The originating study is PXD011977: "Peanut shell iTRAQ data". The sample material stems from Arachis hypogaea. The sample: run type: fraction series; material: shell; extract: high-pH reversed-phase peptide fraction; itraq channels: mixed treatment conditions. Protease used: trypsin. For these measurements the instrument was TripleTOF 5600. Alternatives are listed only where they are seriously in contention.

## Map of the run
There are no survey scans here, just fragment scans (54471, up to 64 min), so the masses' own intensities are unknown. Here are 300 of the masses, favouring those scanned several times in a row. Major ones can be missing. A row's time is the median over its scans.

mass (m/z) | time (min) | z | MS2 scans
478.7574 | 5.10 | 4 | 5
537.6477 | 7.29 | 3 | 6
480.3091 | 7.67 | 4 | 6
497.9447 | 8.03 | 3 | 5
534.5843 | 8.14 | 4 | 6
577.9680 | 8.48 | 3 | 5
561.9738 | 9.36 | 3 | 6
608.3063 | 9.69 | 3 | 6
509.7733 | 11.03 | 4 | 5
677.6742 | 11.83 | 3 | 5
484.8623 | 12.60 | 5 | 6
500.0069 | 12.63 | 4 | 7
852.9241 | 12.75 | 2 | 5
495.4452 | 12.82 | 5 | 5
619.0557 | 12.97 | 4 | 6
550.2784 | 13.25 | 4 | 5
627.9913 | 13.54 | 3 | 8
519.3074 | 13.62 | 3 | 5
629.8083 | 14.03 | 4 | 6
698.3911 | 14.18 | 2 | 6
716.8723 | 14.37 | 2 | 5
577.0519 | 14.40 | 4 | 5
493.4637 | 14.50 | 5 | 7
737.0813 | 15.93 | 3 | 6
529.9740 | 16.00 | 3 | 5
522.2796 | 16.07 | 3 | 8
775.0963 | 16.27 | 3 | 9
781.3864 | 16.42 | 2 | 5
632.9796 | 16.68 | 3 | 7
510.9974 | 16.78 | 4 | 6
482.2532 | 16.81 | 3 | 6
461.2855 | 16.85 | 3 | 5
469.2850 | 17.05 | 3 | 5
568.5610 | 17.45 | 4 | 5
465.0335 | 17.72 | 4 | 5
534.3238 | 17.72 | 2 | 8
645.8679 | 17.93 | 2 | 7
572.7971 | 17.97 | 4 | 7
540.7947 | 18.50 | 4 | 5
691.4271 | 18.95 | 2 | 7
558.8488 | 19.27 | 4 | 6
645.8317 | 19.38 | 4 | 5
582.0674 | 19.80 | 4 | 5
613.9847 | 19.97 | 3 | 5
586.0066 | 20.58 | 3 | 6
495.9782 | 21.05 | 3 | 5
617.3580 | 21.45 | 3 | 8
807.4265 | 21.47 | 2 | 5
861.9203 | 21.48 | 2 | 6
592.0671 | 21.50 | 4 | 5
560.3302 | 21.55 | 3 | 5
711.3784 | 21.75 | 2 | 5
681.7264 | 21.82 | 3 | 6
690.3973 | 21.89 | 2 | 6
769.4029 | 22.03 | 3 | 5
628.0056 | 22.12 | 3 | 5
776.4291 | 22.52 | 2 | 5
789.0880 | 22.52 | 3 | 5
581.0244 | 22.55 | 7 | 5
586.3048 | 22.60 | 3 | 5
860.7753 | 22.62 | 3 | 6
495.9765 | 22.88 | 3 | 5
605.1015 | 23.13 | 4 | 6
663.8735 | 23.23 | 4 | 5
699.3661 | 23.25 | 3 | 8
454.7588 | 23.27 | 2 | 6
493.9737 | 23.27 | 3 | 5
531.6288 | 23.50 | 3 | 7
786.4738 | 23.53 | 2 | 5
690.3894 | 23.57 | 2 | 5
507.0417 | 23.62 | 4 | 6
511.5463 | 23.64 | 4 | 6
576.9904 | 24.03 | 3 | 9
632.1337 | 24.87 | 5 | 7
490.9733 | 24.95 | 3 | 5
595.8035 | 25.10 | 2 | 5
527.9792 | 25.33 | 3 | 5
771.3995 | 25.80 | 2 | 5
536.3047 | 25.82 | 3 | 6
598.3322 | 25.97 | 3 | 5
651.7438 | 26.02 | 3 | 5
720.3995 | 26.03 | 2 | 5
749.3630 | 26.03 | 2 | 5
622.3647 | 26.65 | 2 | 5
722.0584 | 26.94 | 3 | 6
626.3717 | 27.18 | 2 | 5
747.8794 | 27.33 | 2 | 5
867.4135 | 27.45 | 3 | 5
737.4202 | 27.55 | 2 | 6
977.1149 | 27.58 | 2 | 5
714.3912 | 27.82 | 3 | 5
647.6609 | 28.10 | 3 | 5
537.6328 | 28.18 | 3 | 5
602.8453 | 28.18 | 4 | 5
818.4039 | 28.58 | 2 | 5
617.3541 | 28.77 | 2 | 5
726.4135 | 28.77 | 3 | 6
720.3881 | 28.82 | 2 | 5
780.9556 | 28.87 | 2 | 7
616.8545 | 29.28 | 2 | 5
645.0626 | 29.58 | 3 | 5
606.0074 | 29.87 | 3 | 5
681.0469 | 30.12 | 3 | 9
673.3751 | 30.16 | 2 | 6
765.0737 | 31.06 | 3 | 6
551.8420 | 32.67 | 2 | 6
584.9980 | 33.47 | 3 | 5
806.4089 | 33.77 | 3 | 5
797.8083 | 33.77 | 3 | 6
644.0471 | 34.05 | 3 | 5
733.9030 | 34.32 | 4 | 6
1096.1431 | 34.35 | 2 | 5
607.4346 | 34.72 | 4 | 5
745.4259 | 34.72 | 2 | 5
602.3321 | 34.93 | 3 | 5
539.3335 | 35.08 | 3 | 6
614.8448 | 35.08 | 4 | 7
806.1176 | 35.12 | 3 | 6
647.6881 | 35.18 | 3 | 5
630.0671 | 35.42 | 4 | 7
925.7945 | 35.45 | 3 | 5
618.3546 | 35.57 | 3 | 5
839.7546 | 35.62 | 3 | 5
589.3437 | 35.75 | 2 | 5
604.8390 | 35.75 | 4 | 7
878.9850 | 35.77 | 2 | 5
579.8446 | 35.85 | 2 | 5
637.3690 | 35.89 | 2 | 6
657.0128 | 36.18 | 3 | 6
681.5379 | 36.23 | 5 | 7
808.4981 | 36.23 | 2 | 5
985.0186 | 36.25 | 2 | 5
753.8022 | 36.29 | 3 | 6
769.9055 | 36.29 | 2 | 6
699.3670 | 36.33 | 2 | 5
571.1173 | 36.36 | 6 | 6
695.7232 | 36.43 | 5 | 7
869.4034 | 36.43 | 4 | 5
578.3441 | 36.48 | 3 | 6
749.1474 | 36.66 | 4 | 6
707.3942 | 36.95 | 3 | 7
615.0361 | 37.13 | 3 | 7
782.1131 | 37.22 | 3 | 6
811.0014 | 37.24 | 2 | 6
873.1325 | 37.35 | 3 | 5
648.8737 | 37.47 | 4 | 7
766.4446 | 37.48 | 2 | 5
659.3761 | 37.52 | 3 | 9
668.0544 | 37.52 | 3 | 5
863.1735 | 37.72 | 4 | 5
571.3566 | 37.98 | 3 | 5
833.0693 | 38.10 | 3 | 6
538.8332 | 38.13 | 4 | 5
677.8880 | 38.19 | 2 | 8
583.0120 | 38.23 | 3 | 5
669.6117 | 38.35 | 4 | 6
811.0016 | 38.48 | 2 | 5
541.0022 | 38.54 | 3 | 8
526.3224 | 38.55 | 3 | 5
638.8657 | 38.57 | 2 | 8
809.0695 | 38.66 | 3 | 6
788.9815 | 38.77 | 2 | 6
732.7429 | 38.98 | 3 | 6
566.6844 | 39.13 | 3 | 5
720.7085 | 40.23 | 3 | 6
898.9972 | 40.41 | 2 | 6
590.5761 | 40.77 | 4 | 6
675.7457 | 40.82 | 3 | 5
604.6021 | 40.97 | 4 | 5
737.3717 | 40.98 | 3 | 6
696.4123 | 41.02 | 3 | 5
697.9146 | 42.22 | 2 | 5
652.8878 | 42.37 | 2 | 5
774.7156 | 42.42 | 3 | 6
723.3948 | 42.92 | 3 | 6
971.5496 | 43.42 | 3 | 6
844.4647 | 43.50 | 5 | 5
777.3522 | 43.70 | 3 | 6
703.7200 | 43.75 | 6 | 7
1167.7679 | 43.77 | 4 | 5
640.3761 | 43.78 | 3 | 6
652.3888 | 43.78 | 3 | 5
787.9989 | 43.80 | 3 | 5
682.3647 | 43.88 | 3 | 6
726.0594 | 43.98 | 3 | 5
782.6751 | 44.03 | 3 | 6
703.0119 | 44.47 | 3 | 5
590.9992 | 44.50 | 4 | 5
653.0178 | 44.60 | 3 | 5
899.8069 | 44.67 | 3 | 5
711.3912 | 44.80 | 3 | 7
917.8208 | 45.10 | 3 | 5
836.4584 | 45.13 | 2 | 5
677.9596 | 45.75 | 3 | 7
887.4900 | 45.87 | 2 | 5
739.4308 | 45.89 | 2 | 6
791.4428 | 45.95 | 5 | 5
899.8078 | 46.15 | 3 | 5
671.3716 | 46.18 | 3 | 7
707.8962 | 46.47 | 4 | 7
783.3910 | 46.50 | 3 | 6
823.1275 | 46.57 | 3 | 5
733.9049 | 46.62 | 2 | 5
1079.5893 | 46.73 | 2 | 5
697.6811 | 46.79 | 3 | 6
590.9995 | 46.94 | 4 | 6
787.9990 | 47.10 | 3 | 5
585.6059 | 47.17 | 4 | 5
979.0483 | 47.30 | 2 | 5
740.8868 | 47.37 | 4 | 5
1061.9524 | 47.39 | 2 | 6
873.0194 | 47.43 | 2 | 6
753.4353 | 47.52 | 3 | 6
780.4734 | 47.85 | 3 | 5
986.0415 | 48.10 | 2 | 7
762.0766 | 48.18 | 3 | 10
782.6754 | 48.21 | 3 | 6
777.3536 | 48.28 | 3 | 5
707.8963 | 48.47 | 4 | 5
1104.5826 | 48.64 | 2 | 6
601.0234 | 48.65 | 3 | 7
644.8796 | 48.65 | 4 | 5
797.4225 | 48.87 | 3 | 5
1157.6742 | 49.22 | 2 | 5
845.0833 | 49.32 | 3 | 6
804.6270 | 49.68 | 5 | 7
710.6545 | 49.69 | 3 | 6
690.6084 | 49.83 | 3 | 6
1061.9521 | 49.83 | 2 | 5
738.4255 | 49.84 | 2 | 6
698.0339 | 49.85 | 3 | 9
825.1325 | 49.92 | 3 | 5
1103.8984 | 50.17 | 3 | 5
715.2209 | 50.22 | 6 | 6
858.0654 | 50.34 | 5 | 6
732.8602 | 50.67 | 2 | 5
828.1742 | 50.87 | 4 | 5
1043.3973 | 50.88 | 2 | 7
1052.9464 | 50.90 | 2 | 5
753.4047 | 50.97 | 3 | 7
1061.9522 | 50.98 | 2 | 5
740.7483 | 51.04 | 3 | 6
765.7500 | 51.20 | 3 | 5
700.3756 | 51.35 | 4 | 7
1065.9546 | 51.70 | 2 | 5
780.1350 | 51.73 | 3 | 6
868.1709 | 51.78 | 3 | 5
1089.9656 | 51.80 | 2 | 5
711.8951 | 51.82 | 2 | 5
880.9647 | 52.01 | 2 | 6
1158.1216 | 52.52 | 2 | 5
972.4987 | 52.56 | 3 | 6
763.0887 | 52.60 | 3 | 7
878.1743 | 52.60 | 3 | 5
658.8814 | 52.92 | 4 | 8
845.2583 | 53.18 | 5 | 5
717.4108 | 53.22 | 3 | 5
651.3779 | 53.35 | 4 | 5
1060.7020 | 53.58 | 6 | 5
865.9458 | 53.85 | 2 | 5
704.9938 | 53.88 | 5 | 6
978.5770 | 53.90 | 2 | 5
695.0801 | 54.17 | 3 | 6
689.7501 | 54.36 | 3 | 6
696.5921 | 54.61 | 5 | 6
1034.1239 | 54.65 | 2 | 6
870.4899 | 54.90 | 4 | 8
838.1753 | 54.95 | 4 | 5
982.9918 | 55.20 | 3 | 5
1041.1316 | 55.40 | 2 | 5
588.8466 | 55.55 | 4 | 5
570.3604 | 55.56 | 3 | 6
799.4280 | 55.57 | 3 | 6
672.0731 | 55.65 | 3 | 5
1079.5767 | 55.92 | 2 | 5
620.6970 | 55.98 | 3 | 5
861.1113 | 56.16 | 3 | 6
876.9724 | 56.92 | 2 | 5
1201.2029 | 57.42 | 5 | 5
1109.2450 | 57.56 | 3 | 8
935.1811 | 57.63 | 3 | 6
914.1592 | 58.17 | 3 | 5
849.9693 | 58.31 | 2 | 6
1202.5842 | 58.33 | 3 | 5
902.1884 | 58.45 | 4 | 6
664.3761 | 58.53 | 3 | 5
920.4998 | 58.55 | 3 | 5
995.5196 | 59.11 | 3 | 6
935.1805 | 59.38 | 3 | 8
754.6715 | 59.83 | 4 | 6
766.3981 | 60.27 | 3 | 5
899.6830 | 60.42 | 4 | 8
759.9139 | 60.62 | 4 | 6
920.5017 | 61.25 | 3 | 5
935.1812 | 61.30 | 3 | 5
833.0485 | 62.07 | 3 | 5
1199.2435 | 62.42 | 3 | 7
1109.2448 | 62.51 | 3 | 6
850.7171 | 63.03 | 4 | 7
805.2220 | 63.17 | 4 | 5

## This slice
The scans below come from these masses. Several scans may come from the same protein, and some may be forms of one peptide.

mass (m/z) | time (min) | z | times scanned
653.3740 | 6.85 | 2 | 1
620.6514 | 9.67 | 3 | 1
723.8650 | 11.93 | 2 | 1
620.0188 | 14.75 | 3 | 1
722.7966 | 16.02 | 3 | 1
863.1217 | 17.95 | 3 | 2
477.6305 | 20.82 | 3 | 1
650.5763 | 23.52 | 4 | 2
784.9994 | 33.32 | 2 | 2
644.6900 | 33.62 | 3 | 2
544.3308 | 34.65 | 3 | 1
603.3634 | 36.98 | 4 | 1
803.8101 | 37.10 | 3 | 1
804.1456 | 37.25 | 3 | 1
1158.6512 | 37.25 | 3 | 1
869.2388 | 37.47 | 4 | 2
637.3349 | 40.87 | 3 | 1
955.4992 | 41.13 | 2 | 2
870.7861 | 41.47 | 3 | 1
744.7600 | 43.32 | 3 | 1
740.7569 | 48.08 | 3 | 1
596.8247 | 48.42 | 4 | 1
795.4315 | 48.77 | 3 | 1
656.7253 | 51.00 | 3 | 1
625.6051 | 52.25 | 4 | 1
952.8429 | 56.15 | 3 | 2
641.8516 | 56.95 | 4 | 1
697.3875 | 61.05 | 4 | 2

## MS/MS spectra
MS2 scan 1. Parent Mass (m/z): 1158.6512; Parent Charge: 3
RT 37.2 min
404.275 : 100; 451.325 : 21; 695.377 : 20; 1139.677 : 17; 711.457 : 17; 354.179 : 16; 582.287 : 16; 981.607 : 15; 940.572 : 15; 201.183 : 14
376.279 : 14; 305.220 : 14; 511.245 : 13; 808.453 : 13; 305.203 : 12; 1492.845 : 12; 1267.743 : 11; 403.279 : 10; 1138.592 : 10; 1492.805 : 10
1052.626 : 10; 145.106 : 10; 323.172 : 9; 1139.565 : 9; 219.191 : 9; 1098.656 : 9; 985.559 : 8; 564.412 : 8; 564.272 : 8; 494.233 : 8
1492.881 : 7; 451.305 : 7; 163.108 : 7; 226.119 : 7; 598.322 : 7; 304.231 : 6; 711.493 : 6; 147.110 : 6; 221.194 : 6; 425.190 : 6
Annotated peaks:
451.325,y1+ +K[iTRAQ8plex]
564.412,y2+ +L
711.457,y3+ +F
981.607,y6+ +GNV
1052.626,y7+ +A
1139.677,y8+ +S
1267.743,y9+ +Q
1492.845,y11+ +PQ
404.275,b1+ +[iTRAQ8plex]-V
985.559,b7+
1098.656,b8+ +I
376.279,a1+
226.119,int. PQ
323.172,int. PPQ
354.179,int. PQQ
582.287,int. PPQTSA
598.322,int. PQTSAI
Hits:
1. [iTRAQ8plex]-VPPQTSAIITNDGVGINPQQSAGNVFLK[iTRAQ8plex] - 90%
Source protein: Ubiquitin-fold modifier 1 (Ahy_A07g033638, A0A445CA21)

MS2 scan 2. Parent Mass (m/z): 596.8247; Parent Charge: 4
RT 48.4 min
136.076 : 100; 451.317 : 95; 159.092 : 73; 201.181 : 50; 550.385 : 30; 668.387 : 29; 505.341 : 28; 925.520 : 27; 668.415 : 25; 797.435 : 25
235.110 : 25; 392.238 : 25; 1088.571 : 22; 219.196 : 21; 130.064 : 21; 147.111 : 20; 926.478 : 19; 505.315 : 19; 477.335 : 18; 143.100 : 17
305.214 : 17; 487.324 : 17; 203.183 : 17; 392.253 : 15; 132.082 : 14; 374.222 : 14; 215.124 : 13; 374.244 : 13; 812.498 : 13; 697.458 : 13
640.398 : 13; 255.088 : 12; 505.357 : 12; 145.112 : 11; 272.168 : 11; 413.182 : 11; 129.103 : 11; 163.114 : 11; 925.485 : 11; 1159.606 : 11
Annotated peaks:
451.317,y1+ +K[iTRAQ8plex]
550.385,y2+ +V
697.458,y3+ +F
812.498,y4+ +D
392.238,b1+ +[iTRAQ8plex]-S
668.387,b3+ +LY
797.435,b4+ +E
925.485,b5+ +Q
1088.571,b6+ +Y
1159.606,b7+ +A
487.324,b2-H2O+
477.335,a2+
640.398,a3+
235.110,int. YA
136.076,immonium Y
159.092,immonium W
305.214,intact tag
Hits:
1. [iTRAQ8plex]-SLYEQYAAWGVDFVK[iTRAQ8plex] - 99%
Source protein: Alpha-galactosidase (Ahy_A03g010637, A0A445DN10)

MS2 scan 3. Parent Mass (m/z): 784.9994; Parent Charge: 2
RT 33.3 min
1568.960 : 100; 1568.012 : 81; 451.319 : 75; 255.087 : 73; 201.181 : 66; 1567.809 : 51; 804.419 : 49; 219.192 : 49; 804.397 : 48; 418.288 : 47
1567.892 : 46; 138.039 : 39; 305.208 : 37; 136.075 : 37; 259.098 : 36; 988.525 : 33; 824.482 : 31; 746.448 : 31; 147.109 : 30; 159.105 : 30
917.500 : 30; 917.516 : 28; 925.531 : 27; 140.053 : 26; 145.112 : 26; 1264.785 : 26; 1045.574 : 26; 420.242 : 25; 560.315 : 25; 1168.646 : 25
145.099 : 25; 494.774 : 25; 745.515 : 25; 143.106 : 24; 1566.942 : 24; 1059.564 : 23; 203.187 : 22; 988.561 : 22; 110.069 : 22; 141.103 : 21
Annotated peaks:
451.319,y1+ +K[iTRAQ8plex]
824.482,y4+ +PFE
925.531,y5+ +T
745.515,b4+
Hits:
1. [iTRAQ8plex]-LILTPFEK[iTRAQ8plex] - 90%
Source protein: CP-type G domain-containing protein (Ahy_B03g067223, A0A445A664)

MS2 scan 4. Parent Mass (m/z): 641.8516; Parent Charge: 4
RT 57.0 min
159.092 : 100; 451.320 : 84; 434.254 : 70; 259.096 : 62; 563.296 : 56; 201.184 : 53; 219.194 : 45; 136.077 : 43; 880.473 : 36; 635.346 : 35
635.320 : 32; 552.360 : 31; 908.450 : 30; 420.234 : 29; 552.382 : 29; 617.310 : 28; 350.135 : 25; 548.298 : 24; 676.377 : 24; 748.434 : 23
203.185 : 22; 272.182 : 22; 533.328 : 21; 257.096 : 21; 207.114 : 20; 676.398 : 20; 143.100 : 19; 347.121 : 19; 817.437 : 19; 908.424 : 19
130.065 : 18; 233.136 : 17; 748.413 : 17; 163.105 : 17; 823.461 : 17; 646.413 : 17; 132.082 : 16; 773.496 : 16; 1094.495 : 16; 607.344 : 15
Annotated peaks:
451.320,y1+ +K[iTRAQ8plex]
552.360,y2+ +T
434.254,b1+ +[iTRAQ8plex]-E
548.298,b2+ +N
635.320,b3+ +S
748.413,b4+ +L
908.450,b5+ +C[Carbamidomethyl]
617.310,b3-H2O+
607.344,a3+
350.135,int. AYD
136.077,immonium Y
159.092,immonium W
Hits:
1. [iTRAQ8plex]-ENSLC[Carbamidomethyl]WIAYDLQTLTK[iTRAQ8plex] with an M+1 precursor - 85%
Source protein: Bulb-type lectin domain-containing protein (Ahy_A07g037252, A0A445CI63)

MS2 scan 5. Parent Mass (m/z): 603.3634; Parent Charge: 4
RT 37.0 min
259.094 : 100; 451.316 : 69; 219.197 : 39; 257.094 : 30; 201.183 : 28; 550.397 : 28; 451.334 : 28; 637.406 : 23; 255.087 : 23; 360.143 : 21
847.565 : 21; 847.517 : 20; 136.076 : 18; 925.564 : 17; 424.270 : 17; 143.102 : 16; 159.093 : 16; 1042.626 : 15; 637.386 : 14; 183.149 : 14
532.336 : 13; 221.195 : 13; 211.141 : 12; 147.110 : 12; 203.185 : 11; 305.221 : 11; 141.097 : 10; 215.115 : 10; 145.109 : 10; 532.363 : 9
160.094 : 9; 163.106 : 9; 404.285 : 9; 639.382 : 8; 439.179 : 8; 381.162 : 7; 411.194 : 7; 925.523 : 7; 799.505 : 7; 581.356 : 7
Annotated peaks:
451.316,y1+ +K[iTRAQ8plex]
550.397,y2+ +V
532.336,b3+ +[iTRAQ8plex]-GLG
799.505,b6+ +APV
1042.626,b9+ +GSV
925.523,b8-H2O+
Hits:
1. [iTRAQ8plex]-GLGAPVGSVIVGSNSFIVK[iTRAQ8plex] with an M+1 precursor - 60%
2. [iTRAQ8plex]-GLGAPVGSVIVGSN[Deamidated]SFIVK[iTRAQ8plex] - 15%
Source protein: low-specificity L-threonine aldolase (Ahy_B06g081300, A0A444YKN1), if the peptide is right

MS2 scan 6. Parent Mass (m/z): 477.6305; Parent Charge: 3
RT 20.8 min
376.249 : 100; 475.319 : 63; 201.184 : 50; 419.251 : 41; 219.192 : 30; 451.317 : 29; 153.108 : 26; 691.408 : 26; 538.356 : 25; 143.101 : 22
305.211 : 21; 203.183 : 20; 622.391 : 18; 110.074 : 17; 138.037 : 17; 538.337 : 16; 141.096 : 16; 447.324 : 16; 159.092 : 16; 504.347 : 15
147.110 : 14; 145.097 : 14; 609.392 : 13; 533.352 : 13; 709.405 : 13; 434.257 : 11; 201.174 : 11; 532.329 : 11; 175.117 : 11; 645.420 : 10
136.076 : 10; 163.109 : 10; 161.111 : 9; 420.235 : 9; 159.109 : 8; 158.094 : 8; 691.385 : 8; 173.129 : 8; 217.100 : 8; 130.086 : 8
Annotated peaks:
451.317,y1+ +K[iTRAQ8plex]
538.356,y2+ +S
609.392,y3+ +A
376.249,b1+ +[iTRAQ8plex]-A
475.319,b2+ +V
622.391,b3+ +F
709.405,b4+ +S
691.408,b4-H2O+
447.324,a2+
305.211,intact tag
Hits:
1. [iTRAQ8plex]-AVFSLASK[iTRAQ8plex] - 95%
Source protein: AAA+ ATPase domain-containing protein (Ahy_A08g041238, A0A445C241)

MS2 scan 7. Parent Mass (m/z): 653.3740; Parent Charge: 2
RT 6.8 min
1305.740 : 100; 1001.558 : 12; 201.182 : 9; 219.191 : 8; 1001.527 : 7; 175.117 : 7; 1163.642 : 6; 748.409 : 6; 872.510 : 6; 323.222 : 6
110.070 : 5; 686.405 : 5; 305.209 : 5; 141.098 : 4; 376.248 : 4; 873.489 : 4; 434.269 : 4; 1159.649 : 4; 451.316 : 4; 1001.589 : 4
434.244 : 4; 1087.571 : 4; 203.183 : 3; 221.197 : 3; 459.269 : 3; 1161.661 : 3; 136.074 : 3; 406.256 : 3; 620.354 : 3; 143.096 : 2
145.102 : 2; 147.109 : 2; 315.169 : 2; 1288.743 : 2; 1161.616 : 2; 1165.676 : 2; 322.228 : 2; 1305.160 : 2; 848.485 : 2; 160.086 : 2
Annotated peaks:
175.117,y1+ +R
459.269,y4+ +VAN
686.405,y6+ +QV
872.510,y8+ +SV
620.354,b3+ +[iTRAQ8plex]-ESV
748.409,b4+ +Q
406.256,a1+
1305.740,precursor+
Hits:
1. [iTRAQ8plex]-ESVQVVANR - 90%
Source protein: CP-type G domain-containing protein (Ahy_B03g067223, A0A445A664)

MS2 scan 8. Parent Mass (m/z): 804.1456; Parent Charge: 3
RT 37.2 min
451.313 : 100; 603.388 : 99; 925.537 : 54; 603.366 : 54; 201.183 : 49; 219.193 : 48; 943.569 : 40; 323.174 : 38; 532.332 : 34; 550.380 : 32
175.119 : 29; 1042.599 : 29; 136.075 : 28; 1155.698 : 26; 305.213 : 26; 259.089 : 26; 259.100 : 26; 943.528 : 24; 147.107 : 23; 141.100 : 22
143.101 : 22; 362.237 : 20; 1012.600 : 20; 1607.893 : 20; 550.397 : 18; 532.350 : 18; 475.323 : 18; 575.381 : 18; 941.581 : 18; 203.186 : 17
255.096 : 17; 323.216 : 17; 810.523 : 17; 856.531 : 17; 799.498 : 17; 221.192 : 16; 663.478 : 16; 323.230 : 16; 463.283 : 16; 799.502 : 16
Annotated peaks:
451.313,y1+ +K[iTRAQ8plex]
550.380,y2+ +V
663.478,y3+ +I
810.523,y4+ +F
1012.600,y6+ +N[Deamidated]S
362.237,b1+ +[iTRAQ8plex]-G
475.323,b2+ +L
532.332,b3+ +G
603.388,b4+ +A
799.498,b6+ +PV
856.531,b7+ +G
943.569,b8+ +S
1042.599,b9+ +V
1155.698,b10+ +I
925.537,b8-H2O+
575.381,a4+
305.213,intact tag
Hits:
1. [iTRAQ8plex]-GLGAPVGSVIVGSN[Deamidated]SFIVK[iTRAQ8plex] - 90%
Source protein: low-specificity L-threonine aldolase (Ahy_B06g081300, A0A444YKN1)

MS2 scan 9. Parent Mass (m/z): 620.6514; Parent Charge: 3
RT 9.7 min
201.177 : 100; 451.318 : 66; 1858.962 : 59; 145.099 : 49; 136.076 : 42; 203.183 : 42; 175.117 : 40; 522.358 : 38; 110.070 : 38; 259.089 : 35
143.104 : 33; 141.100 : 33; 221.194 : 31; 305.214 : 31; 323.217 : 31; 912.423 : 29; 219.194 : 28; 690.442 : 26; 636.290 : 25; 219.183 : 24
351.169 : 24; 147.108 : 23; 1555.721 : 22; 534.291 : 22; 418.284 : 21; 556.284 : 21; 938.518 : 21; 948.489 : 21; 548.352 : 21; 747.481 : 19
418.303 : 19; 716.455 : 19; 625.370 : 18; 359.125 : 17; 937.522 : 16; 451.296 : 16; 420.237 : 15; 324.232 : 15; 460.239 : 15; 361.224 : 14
Annotated peaks: none
Hits: not identified

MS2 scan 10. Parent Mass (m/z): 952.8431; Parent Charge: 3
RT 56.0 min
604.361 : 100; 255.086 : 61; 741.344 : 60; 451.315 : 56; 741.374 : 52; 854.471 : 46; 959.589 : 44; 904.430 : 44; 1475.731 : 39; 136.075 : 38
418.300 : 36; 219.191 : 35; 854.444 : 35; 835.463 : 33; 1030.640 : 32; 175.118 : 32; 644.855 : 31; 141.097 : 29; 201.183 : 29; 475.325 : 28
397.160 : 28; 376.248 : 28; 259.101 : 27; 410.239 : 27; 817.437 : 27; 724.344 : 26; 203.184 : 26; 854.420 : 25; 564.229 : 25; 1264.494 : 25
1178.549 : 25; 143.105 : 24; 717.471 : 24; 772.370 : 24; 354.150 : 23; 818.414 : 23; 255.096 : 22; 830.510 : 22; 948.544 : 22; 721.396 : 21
Annotated peaks:
175.118,y1+ +R
854.444,y7+
418.300,b1+ +[iTRAQ8plex]-I
Hits:
1. [iTRAQ8plex]-ISVNELDNVLSTLGSGVPPDELQR - 60%
2. [iTRAQ8plex]-LREGVGIATC[Carbamidomethyl]NAAEYRAMILGMR - 5%
Source protein: EF-hand domain-containing protein (Ahy_A03g010740, A0A445DNC5), if the peptide is right

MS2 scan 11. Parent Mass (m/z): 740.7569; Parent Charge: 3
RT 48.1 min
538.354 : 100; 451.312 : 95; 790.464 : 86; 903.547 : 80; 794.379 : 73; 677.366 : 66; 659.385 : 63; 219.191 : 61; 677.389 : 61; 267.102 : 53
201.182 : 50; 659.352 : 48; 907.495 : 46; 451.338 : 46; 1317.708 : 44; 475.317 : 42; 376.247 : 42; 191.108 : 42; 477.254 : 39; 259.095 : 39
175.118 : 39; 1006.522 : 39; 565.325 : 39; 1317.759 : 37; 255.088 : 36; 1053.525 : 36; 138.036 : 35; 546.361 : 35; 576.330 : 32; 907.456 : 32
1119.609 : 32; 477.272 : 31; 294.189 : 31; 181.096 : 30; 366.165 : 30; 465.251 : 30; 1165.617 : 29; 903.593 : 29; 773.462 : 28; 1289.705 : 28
Annotated peaks:
175.118,y1+ +R
794.379,y6+
907.456,y7+ +I
1006.522,y8+ +V
1119.609,y9+ +L
1317.708,y11+ +PT
659.352,y11++
477.254,b2+ +[iTRAQ8plex]-GD
576.330,b3+ +V
677.366,b4+ +T
790.464,b5+ +I
903.547,b6+ +L
Hits:
1. [iTRAQ8plex]-GDVTILPTLVINDVQYR - 99%
Source protein: EGF-like calcium-binding domain-containing protein (Ahy_B04g070412, A0A444ZGS7)

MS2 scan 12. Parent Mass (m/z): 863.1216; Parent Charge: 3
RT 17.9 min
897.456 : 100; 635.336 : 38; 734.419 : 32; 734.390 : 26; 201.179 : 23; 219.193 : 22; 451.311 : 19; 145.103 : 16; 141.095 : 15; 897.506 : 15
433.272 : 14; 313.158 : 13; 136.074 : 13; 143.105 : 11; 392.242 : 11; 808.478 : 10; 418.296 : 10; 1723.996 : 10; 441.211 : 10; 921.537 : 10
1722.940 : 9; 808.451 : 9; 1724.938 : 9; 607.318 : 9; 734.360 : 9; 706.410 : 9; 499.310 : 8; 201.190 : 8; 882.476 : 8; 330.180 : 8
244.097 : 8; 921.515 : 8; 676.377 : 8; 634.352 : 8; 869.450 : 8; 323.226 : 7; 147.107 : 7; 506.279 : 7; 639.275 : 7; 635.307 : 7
Annotated peaks:
451.311,y1+ +K[iTRAQ8plex]
808.451,y4+ +NEN
921.537,y5+ +L
392.242,b1+ +[iTRAQ8plex]-S
506.279,b2+ +N
635.336,b3+ +E
734.390,b4+ +V
897.456,b5+ +Y
676.377,y3-H2O+
136.074,immonium Y
Hits:
1. [iTRAQ8plex]-SNEVYPSGAQSELLNENK[iTRAQ8plex] - 90%
Source protein: Methyltransferase (Ahy_A10g048378, A0A445B4Z9)

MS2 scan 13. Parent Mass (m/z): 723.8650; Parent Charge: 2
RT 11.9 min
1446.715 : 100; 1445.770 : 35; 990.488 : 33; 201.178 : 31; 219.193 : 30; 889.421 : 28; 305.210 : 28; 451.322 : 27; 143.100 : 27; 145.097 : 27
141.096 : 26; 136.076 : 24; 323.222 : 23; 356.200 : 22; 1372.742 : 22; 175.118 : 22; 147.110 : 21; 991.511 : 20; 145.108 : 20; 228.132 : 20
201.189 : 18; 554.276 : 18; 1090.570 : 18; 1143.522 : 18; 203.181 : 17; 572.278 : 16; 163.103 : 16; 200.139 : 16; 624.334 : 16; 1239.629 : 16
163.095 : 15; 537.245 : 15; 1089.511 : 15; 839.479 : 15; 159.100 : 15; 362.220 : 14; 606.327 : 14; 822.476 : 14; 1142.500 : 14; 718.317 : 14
Annotated peaks:
175.118,y1+ +R
1446.715,precursor+
136.076,immonium Y
305.210,intact tag
Hits:
1. [iTRAQ8plex]-C[Carbamidomethyl]LSVEYTDR - 50%
Source protein: low-specificity L-threonine aldolase (Ahy_B06g081300, A0A444YKN1), if the peptide is right

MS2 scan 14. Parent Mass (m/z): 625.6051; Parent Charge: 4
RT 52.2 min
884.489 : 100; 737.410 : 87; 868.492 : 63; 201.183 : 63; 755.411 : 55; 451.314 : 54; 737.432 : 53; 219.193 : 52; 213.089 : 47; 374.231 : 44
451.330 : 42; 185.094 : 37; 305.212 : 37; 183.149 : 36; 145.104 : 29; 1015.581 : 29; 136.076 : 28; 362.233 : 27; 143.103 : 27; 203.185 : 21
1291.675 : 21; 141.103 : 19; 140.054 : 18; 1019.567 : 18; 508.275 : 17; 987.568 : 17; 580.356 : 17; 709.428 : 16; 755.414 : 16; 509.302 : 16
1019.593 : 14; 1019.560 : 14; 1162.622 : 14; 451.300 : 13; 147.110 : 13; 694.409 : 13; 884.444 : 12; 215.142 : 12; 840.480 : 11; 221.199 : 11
Annotated peaks:
451.314,y1+ +K[iTRAQ8plex]
580.356,y2+ +E
694.409,y3+ +N
1019.567,y6+ +PDL
362.233,b1+ +[iTRAQ8plex]-G
509.302,b2+ +F
737.410,b4+ +DL
884.489,b5+ +F
305.212,intact tag
Hits:
1. [iTRAQ8plex]-GFDLFITTAPIPDLNEK[iTRAQ8plex] - 99%
Source protein: Peptidyl-prolyl cis-trans isomerase (Ahy_A09g041391, A0A445BCM2)

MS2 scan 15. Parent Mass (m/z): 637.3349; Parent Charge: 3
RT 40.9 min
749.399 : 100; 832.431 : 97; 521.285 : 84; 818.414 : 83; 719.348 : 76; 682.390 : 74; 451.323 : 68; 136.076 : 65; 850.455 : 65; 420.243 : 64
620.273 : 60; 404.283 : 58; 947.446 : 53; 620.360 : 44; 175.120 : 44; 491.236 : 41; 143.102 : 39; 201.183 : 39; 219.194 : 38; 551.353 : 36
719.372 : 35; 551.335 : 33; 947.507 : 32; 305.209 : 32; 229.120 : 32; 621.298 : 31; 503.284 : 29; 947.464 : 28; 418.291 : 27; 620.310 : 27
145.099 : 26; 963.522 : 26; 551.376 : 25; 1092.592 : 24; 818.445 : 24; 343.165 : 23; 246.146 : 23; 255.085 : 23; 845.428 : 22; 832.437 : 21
Annotated peaks:
175.120,y1+ +R
491.236,y4+ +NMA
620.273,y5+ +E
719.348,y6+ +V
818.414,y7+ +V
947.464,y8+ +E
420.243,b1+ +[iTRAQ8plex]-D
521.285,b2+ +T
620.360,b3+ +V
749.399,b4+ +E
850.455,b5+ +T
963.522,b6+ +I
1092.592,b7+ +E
503.284,b2-H2O+
832.437,b5-H2O+
229.120,int. VE
Hits:
1. [iTRAQ8plex]-DTVETIEVVENMAR - 99%
Source protein: Methyltransferase (Ahy_A10g048378, A0A445B4Z9)

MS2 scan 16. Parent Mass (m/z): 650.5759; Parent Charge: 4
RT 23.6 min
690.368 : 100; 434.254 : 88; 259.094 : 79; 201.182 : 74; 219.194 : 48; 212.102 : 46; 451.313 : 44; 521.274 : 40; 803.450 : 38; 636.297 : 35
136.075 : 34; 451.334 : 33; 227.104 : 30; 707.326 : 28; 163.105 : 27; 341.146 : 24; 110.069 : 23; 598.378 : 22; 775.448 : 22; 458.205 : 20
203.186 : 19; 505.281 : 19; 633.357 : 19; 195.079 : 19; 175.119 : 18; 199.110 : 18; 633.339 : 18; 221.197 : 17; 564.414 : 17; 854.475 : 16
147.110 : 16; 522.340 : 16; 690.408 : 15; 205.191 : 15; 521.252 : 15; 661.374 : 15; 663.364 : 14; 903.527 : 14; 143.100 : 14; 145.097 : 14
Annotated peaks:
175.119,y1+ +R
521.274,y5+
636.297,y6+ +D
707.326,y7+ +A
434.254,b1+ +[iTRAQ8plex]-E
633.357,b3+ +AQ
690.368,b4+ +G
803.450,b5+ +L
136.075,immonium Y
Hits:
1. [iTRAQ8plex]-EAQGLVPNYTAETDVADSATSR - 90%
Source protein: Uncharacterized protein (Ahy_A02g007510, A0A445ECE1)

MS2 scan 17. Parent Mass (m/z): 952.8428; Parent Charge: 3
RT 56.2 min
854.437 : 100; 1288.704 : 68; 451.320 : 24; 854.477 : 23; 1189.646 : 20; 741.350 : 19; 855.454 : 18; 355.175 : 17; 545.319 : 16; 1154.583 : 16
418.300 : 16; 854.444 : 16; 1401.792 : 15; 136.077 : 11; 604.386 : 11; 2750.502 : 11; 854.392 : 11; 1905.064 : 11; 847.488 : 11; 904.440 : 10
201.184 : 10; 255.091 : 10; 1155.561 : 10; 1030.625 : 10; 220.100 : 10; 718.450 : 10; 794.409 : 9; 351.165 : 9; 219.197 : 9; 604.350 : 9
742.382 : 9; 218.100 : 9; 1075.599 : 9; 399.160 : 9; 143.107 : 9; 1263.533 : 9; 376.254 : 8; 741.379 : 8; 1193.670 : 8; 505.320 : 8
Annotated peaks:
854.437,y7+
1154.583,y11+
418.300,b1+ +[iTRAQ8plex]-I
505.320,b2+ +S
604.386,b3+ +V
718.450,b4+ +N
847.488,b5+ +E
1075.599,b7+ +LD
1189.646,b8+ +N
1288.704,b9+ +V
1401.792,b10+ +L
Hits:
1. [iTRAQ8plex]-ISVNELDNVLSTLGSGVPPDELQR - 90%
Source protein: EF-hand domain-containing protein (Ahy_A03g010740, A0A445DNC5)

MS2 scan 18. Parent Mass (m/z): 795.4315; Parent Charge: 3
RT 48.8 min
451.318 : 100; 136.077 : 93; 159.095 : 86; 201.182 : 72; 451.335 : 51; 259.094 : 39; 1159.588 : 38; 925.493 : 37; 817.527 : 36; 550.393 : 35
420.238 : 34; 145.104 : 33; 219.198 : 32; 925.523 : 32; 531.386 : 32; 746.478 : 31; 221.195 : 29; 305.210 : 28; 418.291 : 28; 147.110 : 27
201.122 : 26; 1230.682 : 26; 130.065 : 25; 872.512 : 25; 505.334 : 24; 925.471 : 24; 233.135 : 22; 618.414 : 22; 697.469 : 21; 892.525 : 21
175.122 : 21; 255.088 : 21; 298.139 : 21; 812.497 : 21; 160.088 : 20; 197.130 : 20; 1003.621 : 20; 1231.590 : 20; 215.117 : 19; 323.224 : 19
Same neutral mass as scan 2, at another charge and at about the same time. The peaks in common include scan 2's b5+, b7+, y1+, y2+ and y4+.
Annotated peaks:
451.318,y1+ +K[iTRAQ8plex]
550.393,y2+ +V
812.497,y4+ +DF
505.334,b2+ +[iTRAQ8plex]-SL
925.493,b5+ +YEQ
1159.588,b7+ +YA
136.077,immonium Y
159.095,immonium W
Hits:
1. [iTRAQ8plex]-SLYEQYAAWGVDFVK[iTRAQ8plex] - 90%
Source protein: Alpha-galactosidase (Ahy_A03g010637, A0A445DN10)

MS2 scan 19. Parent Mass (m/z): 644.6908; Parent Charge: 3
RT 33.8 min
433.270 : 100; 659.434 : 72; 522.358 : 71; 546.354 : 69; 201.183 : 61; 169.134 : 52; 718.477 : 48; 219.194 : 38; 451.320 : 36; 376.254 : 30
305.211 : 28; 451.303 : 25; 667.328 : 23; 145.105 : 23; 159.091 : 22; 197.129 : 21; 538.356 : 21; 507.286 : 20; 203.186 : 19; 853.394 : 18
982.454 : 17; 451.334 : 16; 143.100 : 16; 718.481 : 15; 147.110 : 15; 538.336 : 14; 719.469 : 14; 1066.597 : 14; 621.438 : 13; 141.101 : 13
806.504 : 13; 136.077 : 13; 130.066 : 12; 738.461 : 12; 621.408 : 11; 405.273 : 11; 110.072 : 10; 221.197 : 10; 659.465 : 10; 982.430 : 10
Annotated peaks:
451.320,y1+ +K[iTRAQ8plex]
538.356,y2+ +S
738.461,y4+ +SI
376.254,b1+ +[iTRAQ8plex]-A
507.286,b2+ +M
667.328,b3+ +C[Carbamidomethyl]
853.394,b4+ +W
982.454,b5+ +E
159.091,immonium W
Hits:
1. [iTRAQ8plex]-AMC[Carbamidomethyl]WELVSISK[iTRAQ8plex] - 99%
Source protein: Methyltransferase (Ahy_A10g048378, A0A445B4Z9)

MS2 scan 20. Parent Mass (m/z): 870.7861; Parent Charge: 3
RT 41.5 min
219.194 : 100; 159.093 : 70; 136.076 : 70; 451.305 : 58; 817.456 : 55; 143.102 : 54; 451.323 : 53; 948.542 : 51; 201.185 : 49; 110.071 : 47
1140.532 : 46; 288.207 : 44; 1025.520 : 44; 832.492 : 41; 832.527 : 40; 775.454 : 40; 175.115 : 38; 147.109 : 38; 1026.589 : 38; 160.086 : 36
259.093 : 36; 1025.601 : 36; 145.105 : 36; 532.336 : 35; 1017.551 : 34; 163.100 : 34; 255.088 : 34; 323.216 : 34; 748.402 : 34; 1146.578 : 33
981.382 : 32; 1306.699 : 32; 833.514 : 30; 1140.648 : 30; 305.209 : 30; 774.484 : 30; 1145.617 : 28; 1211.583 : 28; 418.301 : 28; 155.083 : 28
Annotated peaks: none
Hits: no confident match

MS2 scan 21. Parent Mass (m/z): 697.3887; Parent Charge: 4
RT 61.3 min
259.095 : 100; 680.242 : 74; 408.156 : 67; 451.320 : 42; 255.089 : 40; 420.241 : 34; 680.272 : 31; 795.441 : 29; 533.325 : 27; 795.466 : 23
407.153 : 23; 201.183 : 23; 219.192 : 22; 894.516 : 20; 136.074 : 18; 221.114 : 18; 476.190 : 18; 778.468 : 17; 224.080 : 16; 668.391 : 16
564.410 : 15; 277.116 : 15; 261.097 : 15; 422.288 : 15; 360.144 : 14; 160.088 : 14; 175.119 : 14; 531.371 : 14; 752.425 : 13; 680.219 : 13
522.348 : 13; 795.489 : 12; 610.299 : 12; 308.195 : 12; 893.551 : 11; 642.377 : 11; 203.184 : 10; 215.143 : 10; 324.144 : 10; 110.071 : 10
Annotated peaks:
451.320,y1+ +K[iTRAQ8plex]
564.410,y2+ +I
752.425,y10++
420.241,b1+ +[iTRAQ8plex]-D
533.325,b2+ +I
795.466,b4+ +YV
894.516,b5+ +V
668.391,a3+
110.071,immonium H
136.074,immonium Y
Hits:
1. [iTRAQ8plex]-DIYVVFELMESDLHQVIK[iTRAQ8plex] - 90%
Source protein: mitogen-activated protein kinase (Ahy_A07g031389, A0A445C3P6)

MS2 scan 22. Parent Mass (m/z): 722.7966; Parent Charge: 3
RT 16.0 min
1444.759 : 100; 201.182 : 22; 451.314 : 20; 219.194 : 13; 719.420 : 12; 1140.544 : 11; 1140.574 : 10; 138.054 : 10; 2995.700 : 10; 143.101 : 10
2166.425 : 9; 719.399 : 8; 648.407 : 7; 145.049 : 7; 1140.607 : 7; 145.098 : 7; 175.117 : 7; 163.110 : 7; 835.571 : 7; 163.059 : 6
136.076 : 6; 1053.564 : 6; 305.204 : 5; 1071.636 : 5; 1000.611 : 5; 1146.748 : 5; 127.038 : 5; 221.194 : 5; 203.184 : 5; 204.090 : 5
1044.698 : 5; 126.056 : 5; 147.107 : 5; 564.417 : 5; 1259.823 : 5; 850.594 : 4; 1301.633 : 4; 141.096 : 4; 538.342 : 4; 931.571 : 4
Annotated peaks:
451.314,y1+ +K[iTRAQ8plex]
538.342,y2+ +S
850.594,b2+ +[iTRAQ8plex]-IK[iTRAQ8plex]
1146.748,b5+ +PQA
1259.823,b6+ +L
648.407,y3-H2O+
Hits:
1. [iTRAQ8plex]-IK[iTRAQ8plex]PQALLQQSK[iTRAQ8plex] - 90%
Source protein: Peptidyl-prolyl cis-trans isomerase (Ahy_A09g041391, A0A445BCM2)

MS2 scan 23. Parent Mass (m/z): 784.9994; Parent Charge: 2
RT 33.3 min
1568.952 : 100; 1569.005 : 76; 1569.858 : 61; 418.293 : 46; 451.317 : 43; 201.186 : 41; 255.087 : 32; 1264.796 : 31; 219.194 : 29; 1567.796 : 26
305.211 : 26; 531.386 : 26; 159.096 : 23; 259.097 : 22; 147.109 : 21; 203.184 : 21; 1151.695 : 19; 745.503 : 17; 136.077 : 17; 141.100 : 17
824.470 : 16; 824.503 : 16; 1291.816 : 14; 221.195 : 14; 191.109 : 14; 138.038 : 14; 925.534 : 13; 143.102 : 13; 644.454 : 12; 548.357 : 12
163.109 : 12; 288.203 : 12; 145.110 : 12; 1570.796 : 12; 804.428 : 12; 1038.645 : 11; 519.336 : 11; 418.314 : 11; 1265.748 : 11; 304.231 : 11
The same precursor as scan 3 and at about the same time. Shared peaks include scan 3's b4+, y1+, y4+ and y5+.
Annotated peaks:
451.317,y1+ +K[iTRAQ8plex]
824.470,y4+ +PFE
925.534,y5+ +T
1151.695,y7+ +IL
418.293,b1+ +[iTRAQ8plex]-L
531.386,b2+ +I
644.454,b3+ +L
745.503,b4+ +T
305.211,intact tag
Hits:
1. [iTRAQ8plex]-LILTPFEK[iTRAQ8plex] - 99%
Source protein: CP-type G domain-containing protein (Ahy_B03g067223, A0A445A664)

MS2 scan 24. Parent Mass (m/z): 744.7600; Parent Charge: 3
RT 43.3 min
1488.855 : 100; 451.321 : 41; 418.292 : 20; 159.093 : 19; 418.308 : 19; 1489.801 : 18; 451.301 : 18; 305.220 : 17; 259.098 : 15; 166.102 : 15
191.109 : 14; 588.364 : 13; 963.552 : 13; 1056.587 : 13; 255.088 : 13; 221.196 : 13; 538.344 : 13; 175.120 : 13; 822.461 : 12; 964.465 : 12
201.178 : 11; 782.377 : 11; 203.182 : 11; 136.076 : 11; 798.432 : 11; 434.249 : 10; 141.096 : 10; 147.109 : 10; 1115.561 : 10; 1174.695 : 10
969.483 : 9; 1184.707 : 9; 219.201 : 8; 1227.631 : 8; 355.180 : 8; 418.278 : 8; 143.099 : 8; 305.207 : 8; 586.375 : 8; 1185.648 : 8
Annotated peaks:
451.321,y1+ +K[iTRAQ8plex]
963.552,y5+
418.292,b1+ +[iTRAQ8plex]-L
159.093,immonium W
Hits:
1. [iTRAQ8plex]-LPAWAESPIDFIHK[iTRAQ8plex] - 60%
Source protein: BEACH-type PH domain-containing protein (Ahy_B04g071766, A0A444ZLJ8), if the peptide is right

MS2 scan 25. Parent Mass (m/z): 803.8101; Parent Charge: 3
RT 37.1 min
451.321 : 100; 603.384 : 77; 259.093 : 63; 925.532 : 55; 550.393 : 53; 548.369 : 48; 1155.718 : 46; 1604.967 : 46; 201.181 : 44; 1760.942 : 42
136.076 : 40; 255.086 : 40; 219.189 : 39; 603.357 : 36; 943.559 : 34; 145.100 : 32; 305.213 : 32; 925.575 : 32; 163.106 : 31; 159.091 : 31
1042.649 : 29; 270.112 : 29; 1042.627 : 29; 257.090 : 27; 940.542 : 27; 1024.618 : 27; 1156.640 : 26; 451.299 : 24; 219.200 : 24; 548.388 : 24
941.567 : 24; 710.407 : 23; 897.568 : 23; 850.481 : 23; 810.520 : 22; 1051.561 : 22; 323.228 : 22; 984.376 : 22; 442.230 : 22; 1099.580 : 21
Against scan 8, this peptide measures about 1.01 Da lighter. Shared peaks include that scan's b4+, b8+, b10+, y1+ and y2+.
Annotated peaks:
451.321,y1+ +K[iTRAQ8plex]
550.393,y2+ +V
897.568,y5+ +SFI
1024.618,y18++
603.384,b4+
943.559,b8+
1042.627,b9+ +V
1155.718,b10+ +I
305.213,intact tag
Hits:
1. [iTRAQ8plex]-GLGAPVGSVIVGSNSFIVK[iTRAQ8plex] - 90%
Source protein: low-specificity L-threonine aldolase (Ahy_B06g081300, A0A444YKN1)

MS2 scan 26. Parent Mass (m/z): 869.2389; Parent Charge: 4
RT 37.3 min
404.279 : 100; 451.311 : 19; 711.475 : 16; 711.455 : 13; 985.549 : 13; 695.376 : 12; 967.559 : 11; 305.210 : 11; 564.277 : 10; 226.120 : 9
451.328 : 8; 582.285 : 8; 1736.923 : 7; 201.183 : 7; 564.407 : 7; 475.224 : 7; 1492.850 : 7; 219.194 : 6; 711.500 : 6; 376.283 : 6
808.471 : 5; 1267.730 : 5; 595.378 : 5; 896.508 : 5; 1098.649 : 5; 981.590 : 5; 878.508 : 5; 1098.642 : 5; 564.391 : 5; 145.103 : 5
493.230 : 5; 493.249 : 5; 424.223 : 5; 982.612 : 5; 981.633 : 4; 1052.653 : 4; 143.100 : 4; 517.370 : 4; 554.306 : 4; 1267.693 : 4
The same neutral mass as scan 1, at another charge and at about the same time. Shared peaks include scan 1's b1+, b7+, b8+, y2+, y6+, y9+ and y11+.
Annotated peaks:
451.311,y1+ +K[iTRAQ8plex]
564.407,y2+ +L
711.475,y3+ +F
981.590,y6+ +GNV
1052.653,y7+ +A
1267.730,y9+ +QS
1492.850,y11+ +PQ
404.279,b1+ +[iTRAQ8plex]-V
985.549,b7+
1098.649,b8+ +I
896.508,b6-H2O+
967.559,b7-H2O+
1736.923,b15-H2O+
376.283,a1+
226.120,int. PQ
582.285,int. PPQTSA
Hits:
1. [iTRAQ8plex]-VPPQTSAIITNDGVGINPQQSAGNVFLK[iTRAQ8plex] - 90%
Source protein: Ubiquitin-fold modifier 1 (Ahy_A07g033638, A0A445CA21)

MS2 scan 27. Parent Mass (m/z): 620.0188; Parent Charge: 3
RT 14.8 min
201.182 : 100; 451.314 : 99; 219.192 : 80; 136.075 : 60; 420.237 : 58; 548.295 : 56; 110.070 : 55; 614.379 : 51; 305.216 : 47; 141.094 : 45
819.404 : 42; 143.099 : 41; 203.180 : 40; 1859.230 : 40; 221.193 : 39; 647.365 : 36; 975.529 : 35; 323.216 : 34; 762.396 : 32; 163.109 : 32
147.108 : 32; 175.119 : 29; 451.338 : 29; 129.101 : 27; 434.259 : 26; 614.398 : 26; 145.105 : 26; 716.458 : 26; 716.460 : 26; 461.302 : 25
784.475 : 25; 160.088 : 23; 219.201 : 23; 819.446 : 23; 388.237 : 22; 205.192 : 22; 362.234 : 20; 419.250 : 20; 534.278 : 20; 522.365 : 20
Annotated peaks:
451.314,y1+ +K[iTRAQ8plex]
614.379,y2+ +Y
784.475,y4+ +AV
420.237,b1+ +[iTRAQ8plex]-D
548.295,b2+ +Q
647.365,b3+ +V
762.396,b4+ +N[Deamidated]
819.404,b5+ +G
136.075,immonium Y
Hits:
1. [iTRAQ8plex]-DQVN[Deamidated]GVGVAVYK[iTRAQ8plex] - 99%
Source protein: Methyltransferase (Ahy_A10g048378, A0A445B4Z9)

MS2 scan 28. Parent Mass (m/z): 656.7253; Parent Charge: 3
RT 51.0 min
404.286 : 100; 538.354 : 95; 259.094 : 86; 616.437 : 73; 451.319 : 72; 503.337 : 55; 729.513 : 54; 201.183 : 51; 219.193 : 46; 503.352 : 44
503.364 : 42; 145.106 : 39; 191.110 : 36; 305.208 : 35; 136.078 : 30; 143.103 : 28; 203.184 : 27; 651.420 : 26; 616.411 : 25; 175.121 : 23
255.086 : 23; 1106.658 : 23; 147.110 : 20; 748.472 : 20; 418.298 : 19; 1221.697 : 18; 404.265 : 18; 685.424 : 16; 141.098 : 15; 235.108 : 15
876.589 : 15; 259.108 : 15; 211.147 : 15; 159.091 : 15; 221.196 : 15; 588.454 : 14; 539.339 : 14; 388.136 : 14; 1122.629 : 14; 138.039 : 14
Annotated peaks:
451.319,y1+ +K[iTRAQ8plex]
538.354,y2+ +S
404.286,b1+ +[iTRAQ8plex]-V
503.352,b2+ +V
616.437,b3+ +L
729.513,b4+ +L
876.589,b5+ +F
1106.658,b7+ +DD
Hits:
1. [iTRAQ8plex]-VVLLFDDNPLSK[iTRAQ8plex] - 99%
Source protein: AAA+ ATPase domain-containing protein (Ahy_A08g041238, A0A445C241)

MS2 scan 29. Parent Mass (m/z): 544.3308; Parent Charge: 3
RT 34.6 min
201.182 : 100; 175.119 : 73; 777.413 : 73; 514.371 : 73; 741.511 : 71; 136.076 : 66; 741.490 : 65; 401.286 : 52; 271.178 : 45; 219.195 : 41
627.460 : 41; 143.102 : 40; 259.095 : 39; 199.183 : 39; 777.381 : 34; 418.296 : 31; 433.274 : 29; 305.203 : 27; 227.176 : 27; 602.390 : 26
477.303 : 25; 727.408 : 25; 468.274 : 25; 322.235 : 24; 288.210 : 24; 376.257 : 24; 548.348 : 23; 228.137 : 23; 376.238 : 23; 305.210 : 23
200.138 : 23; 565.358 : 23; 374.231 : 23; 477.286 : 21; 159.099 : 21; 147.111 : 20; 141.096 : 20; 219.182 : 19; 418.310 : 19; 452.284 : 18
Annotated peaks:
565.358,y2+ +NK[iTRAQ8plex]
452.284,b5++
136.076,immonium Y
305.210,intact tag
Hits:
1. [iTRAQ8plex]-SIIERYNK[iTRAQ8plex] - 30%
Source protein: MADS-box transcription factor (Ahy_B10g100773, A0A444WXJ9), if the peptide is right

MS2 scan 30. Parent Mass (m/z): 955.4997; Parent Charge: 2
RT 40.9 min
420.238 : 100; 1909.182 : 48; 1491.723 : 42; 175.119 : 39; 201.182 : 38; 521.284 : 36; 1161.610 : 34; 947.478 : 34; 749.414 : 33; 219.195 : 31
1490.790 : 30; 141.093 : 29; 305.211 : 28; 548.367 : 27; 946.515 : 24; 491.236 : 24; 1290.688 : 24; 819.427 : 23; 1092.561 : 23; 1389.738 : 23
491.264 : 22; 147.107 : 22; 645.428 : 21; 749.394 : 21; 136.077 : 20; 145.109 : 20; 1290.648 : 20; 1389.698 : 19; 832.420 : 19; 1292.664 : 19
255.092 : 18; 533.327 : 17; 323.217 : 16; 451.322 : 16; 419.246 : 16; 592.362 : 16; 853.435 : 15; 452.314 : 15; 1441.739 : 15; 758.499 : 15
Same neutral mass as scan 15, at another charge and at about the same time. Shared peaks include scan 15's b1+, b2+, b4+, y1+, y4+ and y8+.
Annotated peaks:
175.119,y1+ +R
491.236,y4+ +NMA
947.478,y8+
1161.610,y10+ +TI
1290.648,y11+ +E
1389.698,y12+ +V
420.238,b1+ +[iTRAQ8plex]-D
521.284,b2+ +T
749.394,b4+ +VE
1092.561,b7+ +TIE
1290.688,b9+ +VV
832.420,b5-H2O+
592.362,a3+
305.211,intact tag
Hits:
1. [iTRAQ8plex]-DTVETIEVVENMAR - 99%
Source protein: Methyltransferase (Ahy_A10g048378, A0A445B4Z9)

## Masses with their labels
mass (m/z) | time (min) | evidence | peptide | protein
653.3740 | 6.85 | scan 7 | [iTRAQ8plex]-ESVQVVANR | CP-type G domain-containing protein (A0A445A664)
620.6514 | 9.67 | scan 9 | no label | -
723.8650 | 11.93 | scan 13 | [iTRAQ8plex]-C[Carbamidomethyl]LSVEYTDR (uncertain) | low-specificity L-threonine aldolase (A0A444YKN1), if the peptide is right
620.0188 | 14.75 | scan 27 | [iTRAQ8plex]-DQVN[Deamidated]GVGVAVYK[iTRAQ8plex] | Methyltransferase (A0A445B4Z9)
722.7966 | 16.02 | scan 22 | [iTRAQ8plex]-IK[iTRAQ8plex]PQALLQQSK[iTRAQ8plex] | Peptidyl-prolyl cis-trans isomerase (A0A445BCM2)
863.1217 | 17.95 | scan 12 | [iTRAQ8plex]-SNEVYPSGAQSELLNENK[iTRAQ8plex] | Methyltransferase (A0A445B4Z9)
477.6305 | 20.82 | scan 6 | [iTRAQ8plex]-AVFSLASK[iTRAQ8plex] | AAA+ ATPase domain-containing protein (A0A445C241)
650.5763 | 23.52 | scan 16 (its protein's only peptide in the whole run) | [iTRAQ8plex]-EAQGLVPNYTAETDVADSATSR | Uncharacterized protein (A0A445ECE1) (rests on one peptide)
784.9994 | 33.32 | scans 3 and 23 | [iTRAQ8plex]-LILTPFEK[iTRAQ8plex] | CP-type G domain-containing protein (A0A445A664)
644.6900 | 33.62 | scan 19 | [iTRAQ8plex]-AMC[Carbamidomethyl]WELVSISK[iTRAQ8plex] | Methyltransferase (A0A445B4Z9)
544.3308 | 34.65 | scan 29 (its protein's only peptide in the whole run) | [iTRAQ8plex]-SIIERYNK[iTRAQ8plex] (only a guess) | MADS-box transcription factor (A0A444WXJ9), if the peptide is right (rests on one peptide)
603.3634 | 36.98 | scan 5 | [iTRAQ8plex]-GLGAPVGSVIVGSNSFIVK[iTRAQ8plex] with an M+1 precursor (uncertain) | low-specificity L-threonine aldolase (A0A444YKN1), if the peptide is right
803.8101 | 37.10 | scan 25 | [iTRAQ8plex]-GLGAPVGSVIVGSNSFIVK[iTRAQ8plex] | low-specificity L-threonine aldolase (A0A444YKN1)
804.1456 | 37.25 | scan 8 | [iTRAQ8plex]-GLGAPVGSVIVGSN[Deamidated]SFIVK[iTRAQ8plex] | low-specificity L-threonine aldolase (A0A444YKN1)
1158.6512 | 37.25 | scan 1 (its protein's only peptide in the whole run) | [iTRAQ8plex]-VPPQTSAIITNDGVGINPQQSAGNVFLK[iTRAQ8plex] | Ubiquitin-fold modifier 1 (A0A445CA21) (rests on one peptide)
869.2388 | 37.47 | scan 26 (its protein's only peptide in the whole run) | [iTRAQ8plex]-VPPQTSAIITNDGVGINPQQSAGNVFLK[iTRAQ8plex] | Ubiquitin-fold modifier 1 (A0A445CA21) (rests on one peptide)
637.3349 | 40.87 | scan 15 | [iTRAQ8plex]-DTVETIEVVENMAR | Methyltransferase (A0A445B4Z9)
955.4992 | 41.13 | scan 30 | [iTRAQ8plex]-DTVETIEVVENMAR | Methyltransferase (A0A445B4Z9)
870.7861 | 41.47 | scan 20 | no label | -
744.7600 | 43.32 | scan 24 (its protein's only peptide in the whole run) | [iTRAQ8plex]-LPAWAESPIDFIHK[iTRAQ8plex] (uncertain) | BEACH-type PH domain-containing protein (A0A444ZLJ8), if the peptide is right (rests on one peptide)
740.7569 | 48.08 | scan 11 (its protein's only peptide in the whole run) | [iTRAQ8plex]-GDVTILPTLVINDVQYR | EGF-like calcium-binding domain-containing protein (A0A444ZGS7) (rests on one peptide)
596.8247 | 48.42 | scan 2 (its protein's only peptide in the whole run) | [iTRAQ8plex]-SLYEQYAAWGVDFVK[iTRAQ8plex] | Alpha-galactosidase (A0A445DN10) (rests on one peptide)
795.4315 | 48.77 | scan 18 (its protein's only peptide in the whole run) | [iTRAQ8plex]-SLYEQYAAWGVDFVK[iTRAQ8plex] | Alpha-galactosidase (A0A445DN10) (rests on one peptide)
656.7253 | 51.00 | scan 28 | [iTRAQ8plex]-VVLLFDDNPLSK[iTRAQ8plex] | AAA+ ATPase domain-containing protein (A0A445C241)
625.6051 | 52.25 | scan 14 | [iTRAQ8plex]-GFDLFITTAPIPDLNEK[iTRAQ8plex] | Peptidyl-prolyl cis-trans isomerase (A0A445BCM2)
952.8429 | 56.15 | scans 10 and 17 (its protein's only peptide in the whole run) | [iTRAQ8plex]-ISVNELDNVLSTLGSGVPPDELQR | EF-hand domain-containing protein (A0A445DNC5) (rests on one peptide)
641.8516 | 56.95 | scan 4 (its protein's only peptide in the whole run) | [iTRAQ8plex]-ENSLC[Carbamidomethyl]WIAYDLQTLTK[iTRAQ8plex] with an M+1 precursor | Bulb-type lectin domain-containing protein (A0A445CI63) (rests on one peptide)
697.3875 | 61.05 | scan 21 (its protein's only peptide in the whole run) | [iTRAQ8plex]-DIYVVFELMESDLHQVIK[iTRAQ8plex] | mitogen-activated protein kinase (A0A445C3P6) (rests on one peptide)

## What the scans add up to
- Scans 3, 7 and 23: 2 peptides of CP-type G domain-containing protein (Ahy_B03g067223, A0A445A664). These scans cover residues 152-159 and 404-412 of its 601 residues.
- Scans 6 and 28: 2 peptides of AAA+ ATPase domain-containing protein (Ahy_A08g041238, A0A445C241). These scans cover residues 610-621 and 1010-1017 of its 1227 residues.
- Scans 12, 15, 19, 27 and 30: 4 peptides of Methyltransferase (Ahy_A10g048378, A0A445B4Z9). These scans cover residues 207-224, 501-523 and 732-745 of its 783 residues.
- Scans 14 and 22: 2 peptides of Peptidyl-prolyl cis-trans isomerase (Ahy_A09g041391, A0A445BCM2). These scans cover residues 4-14 and 171-187 of its 230 residues.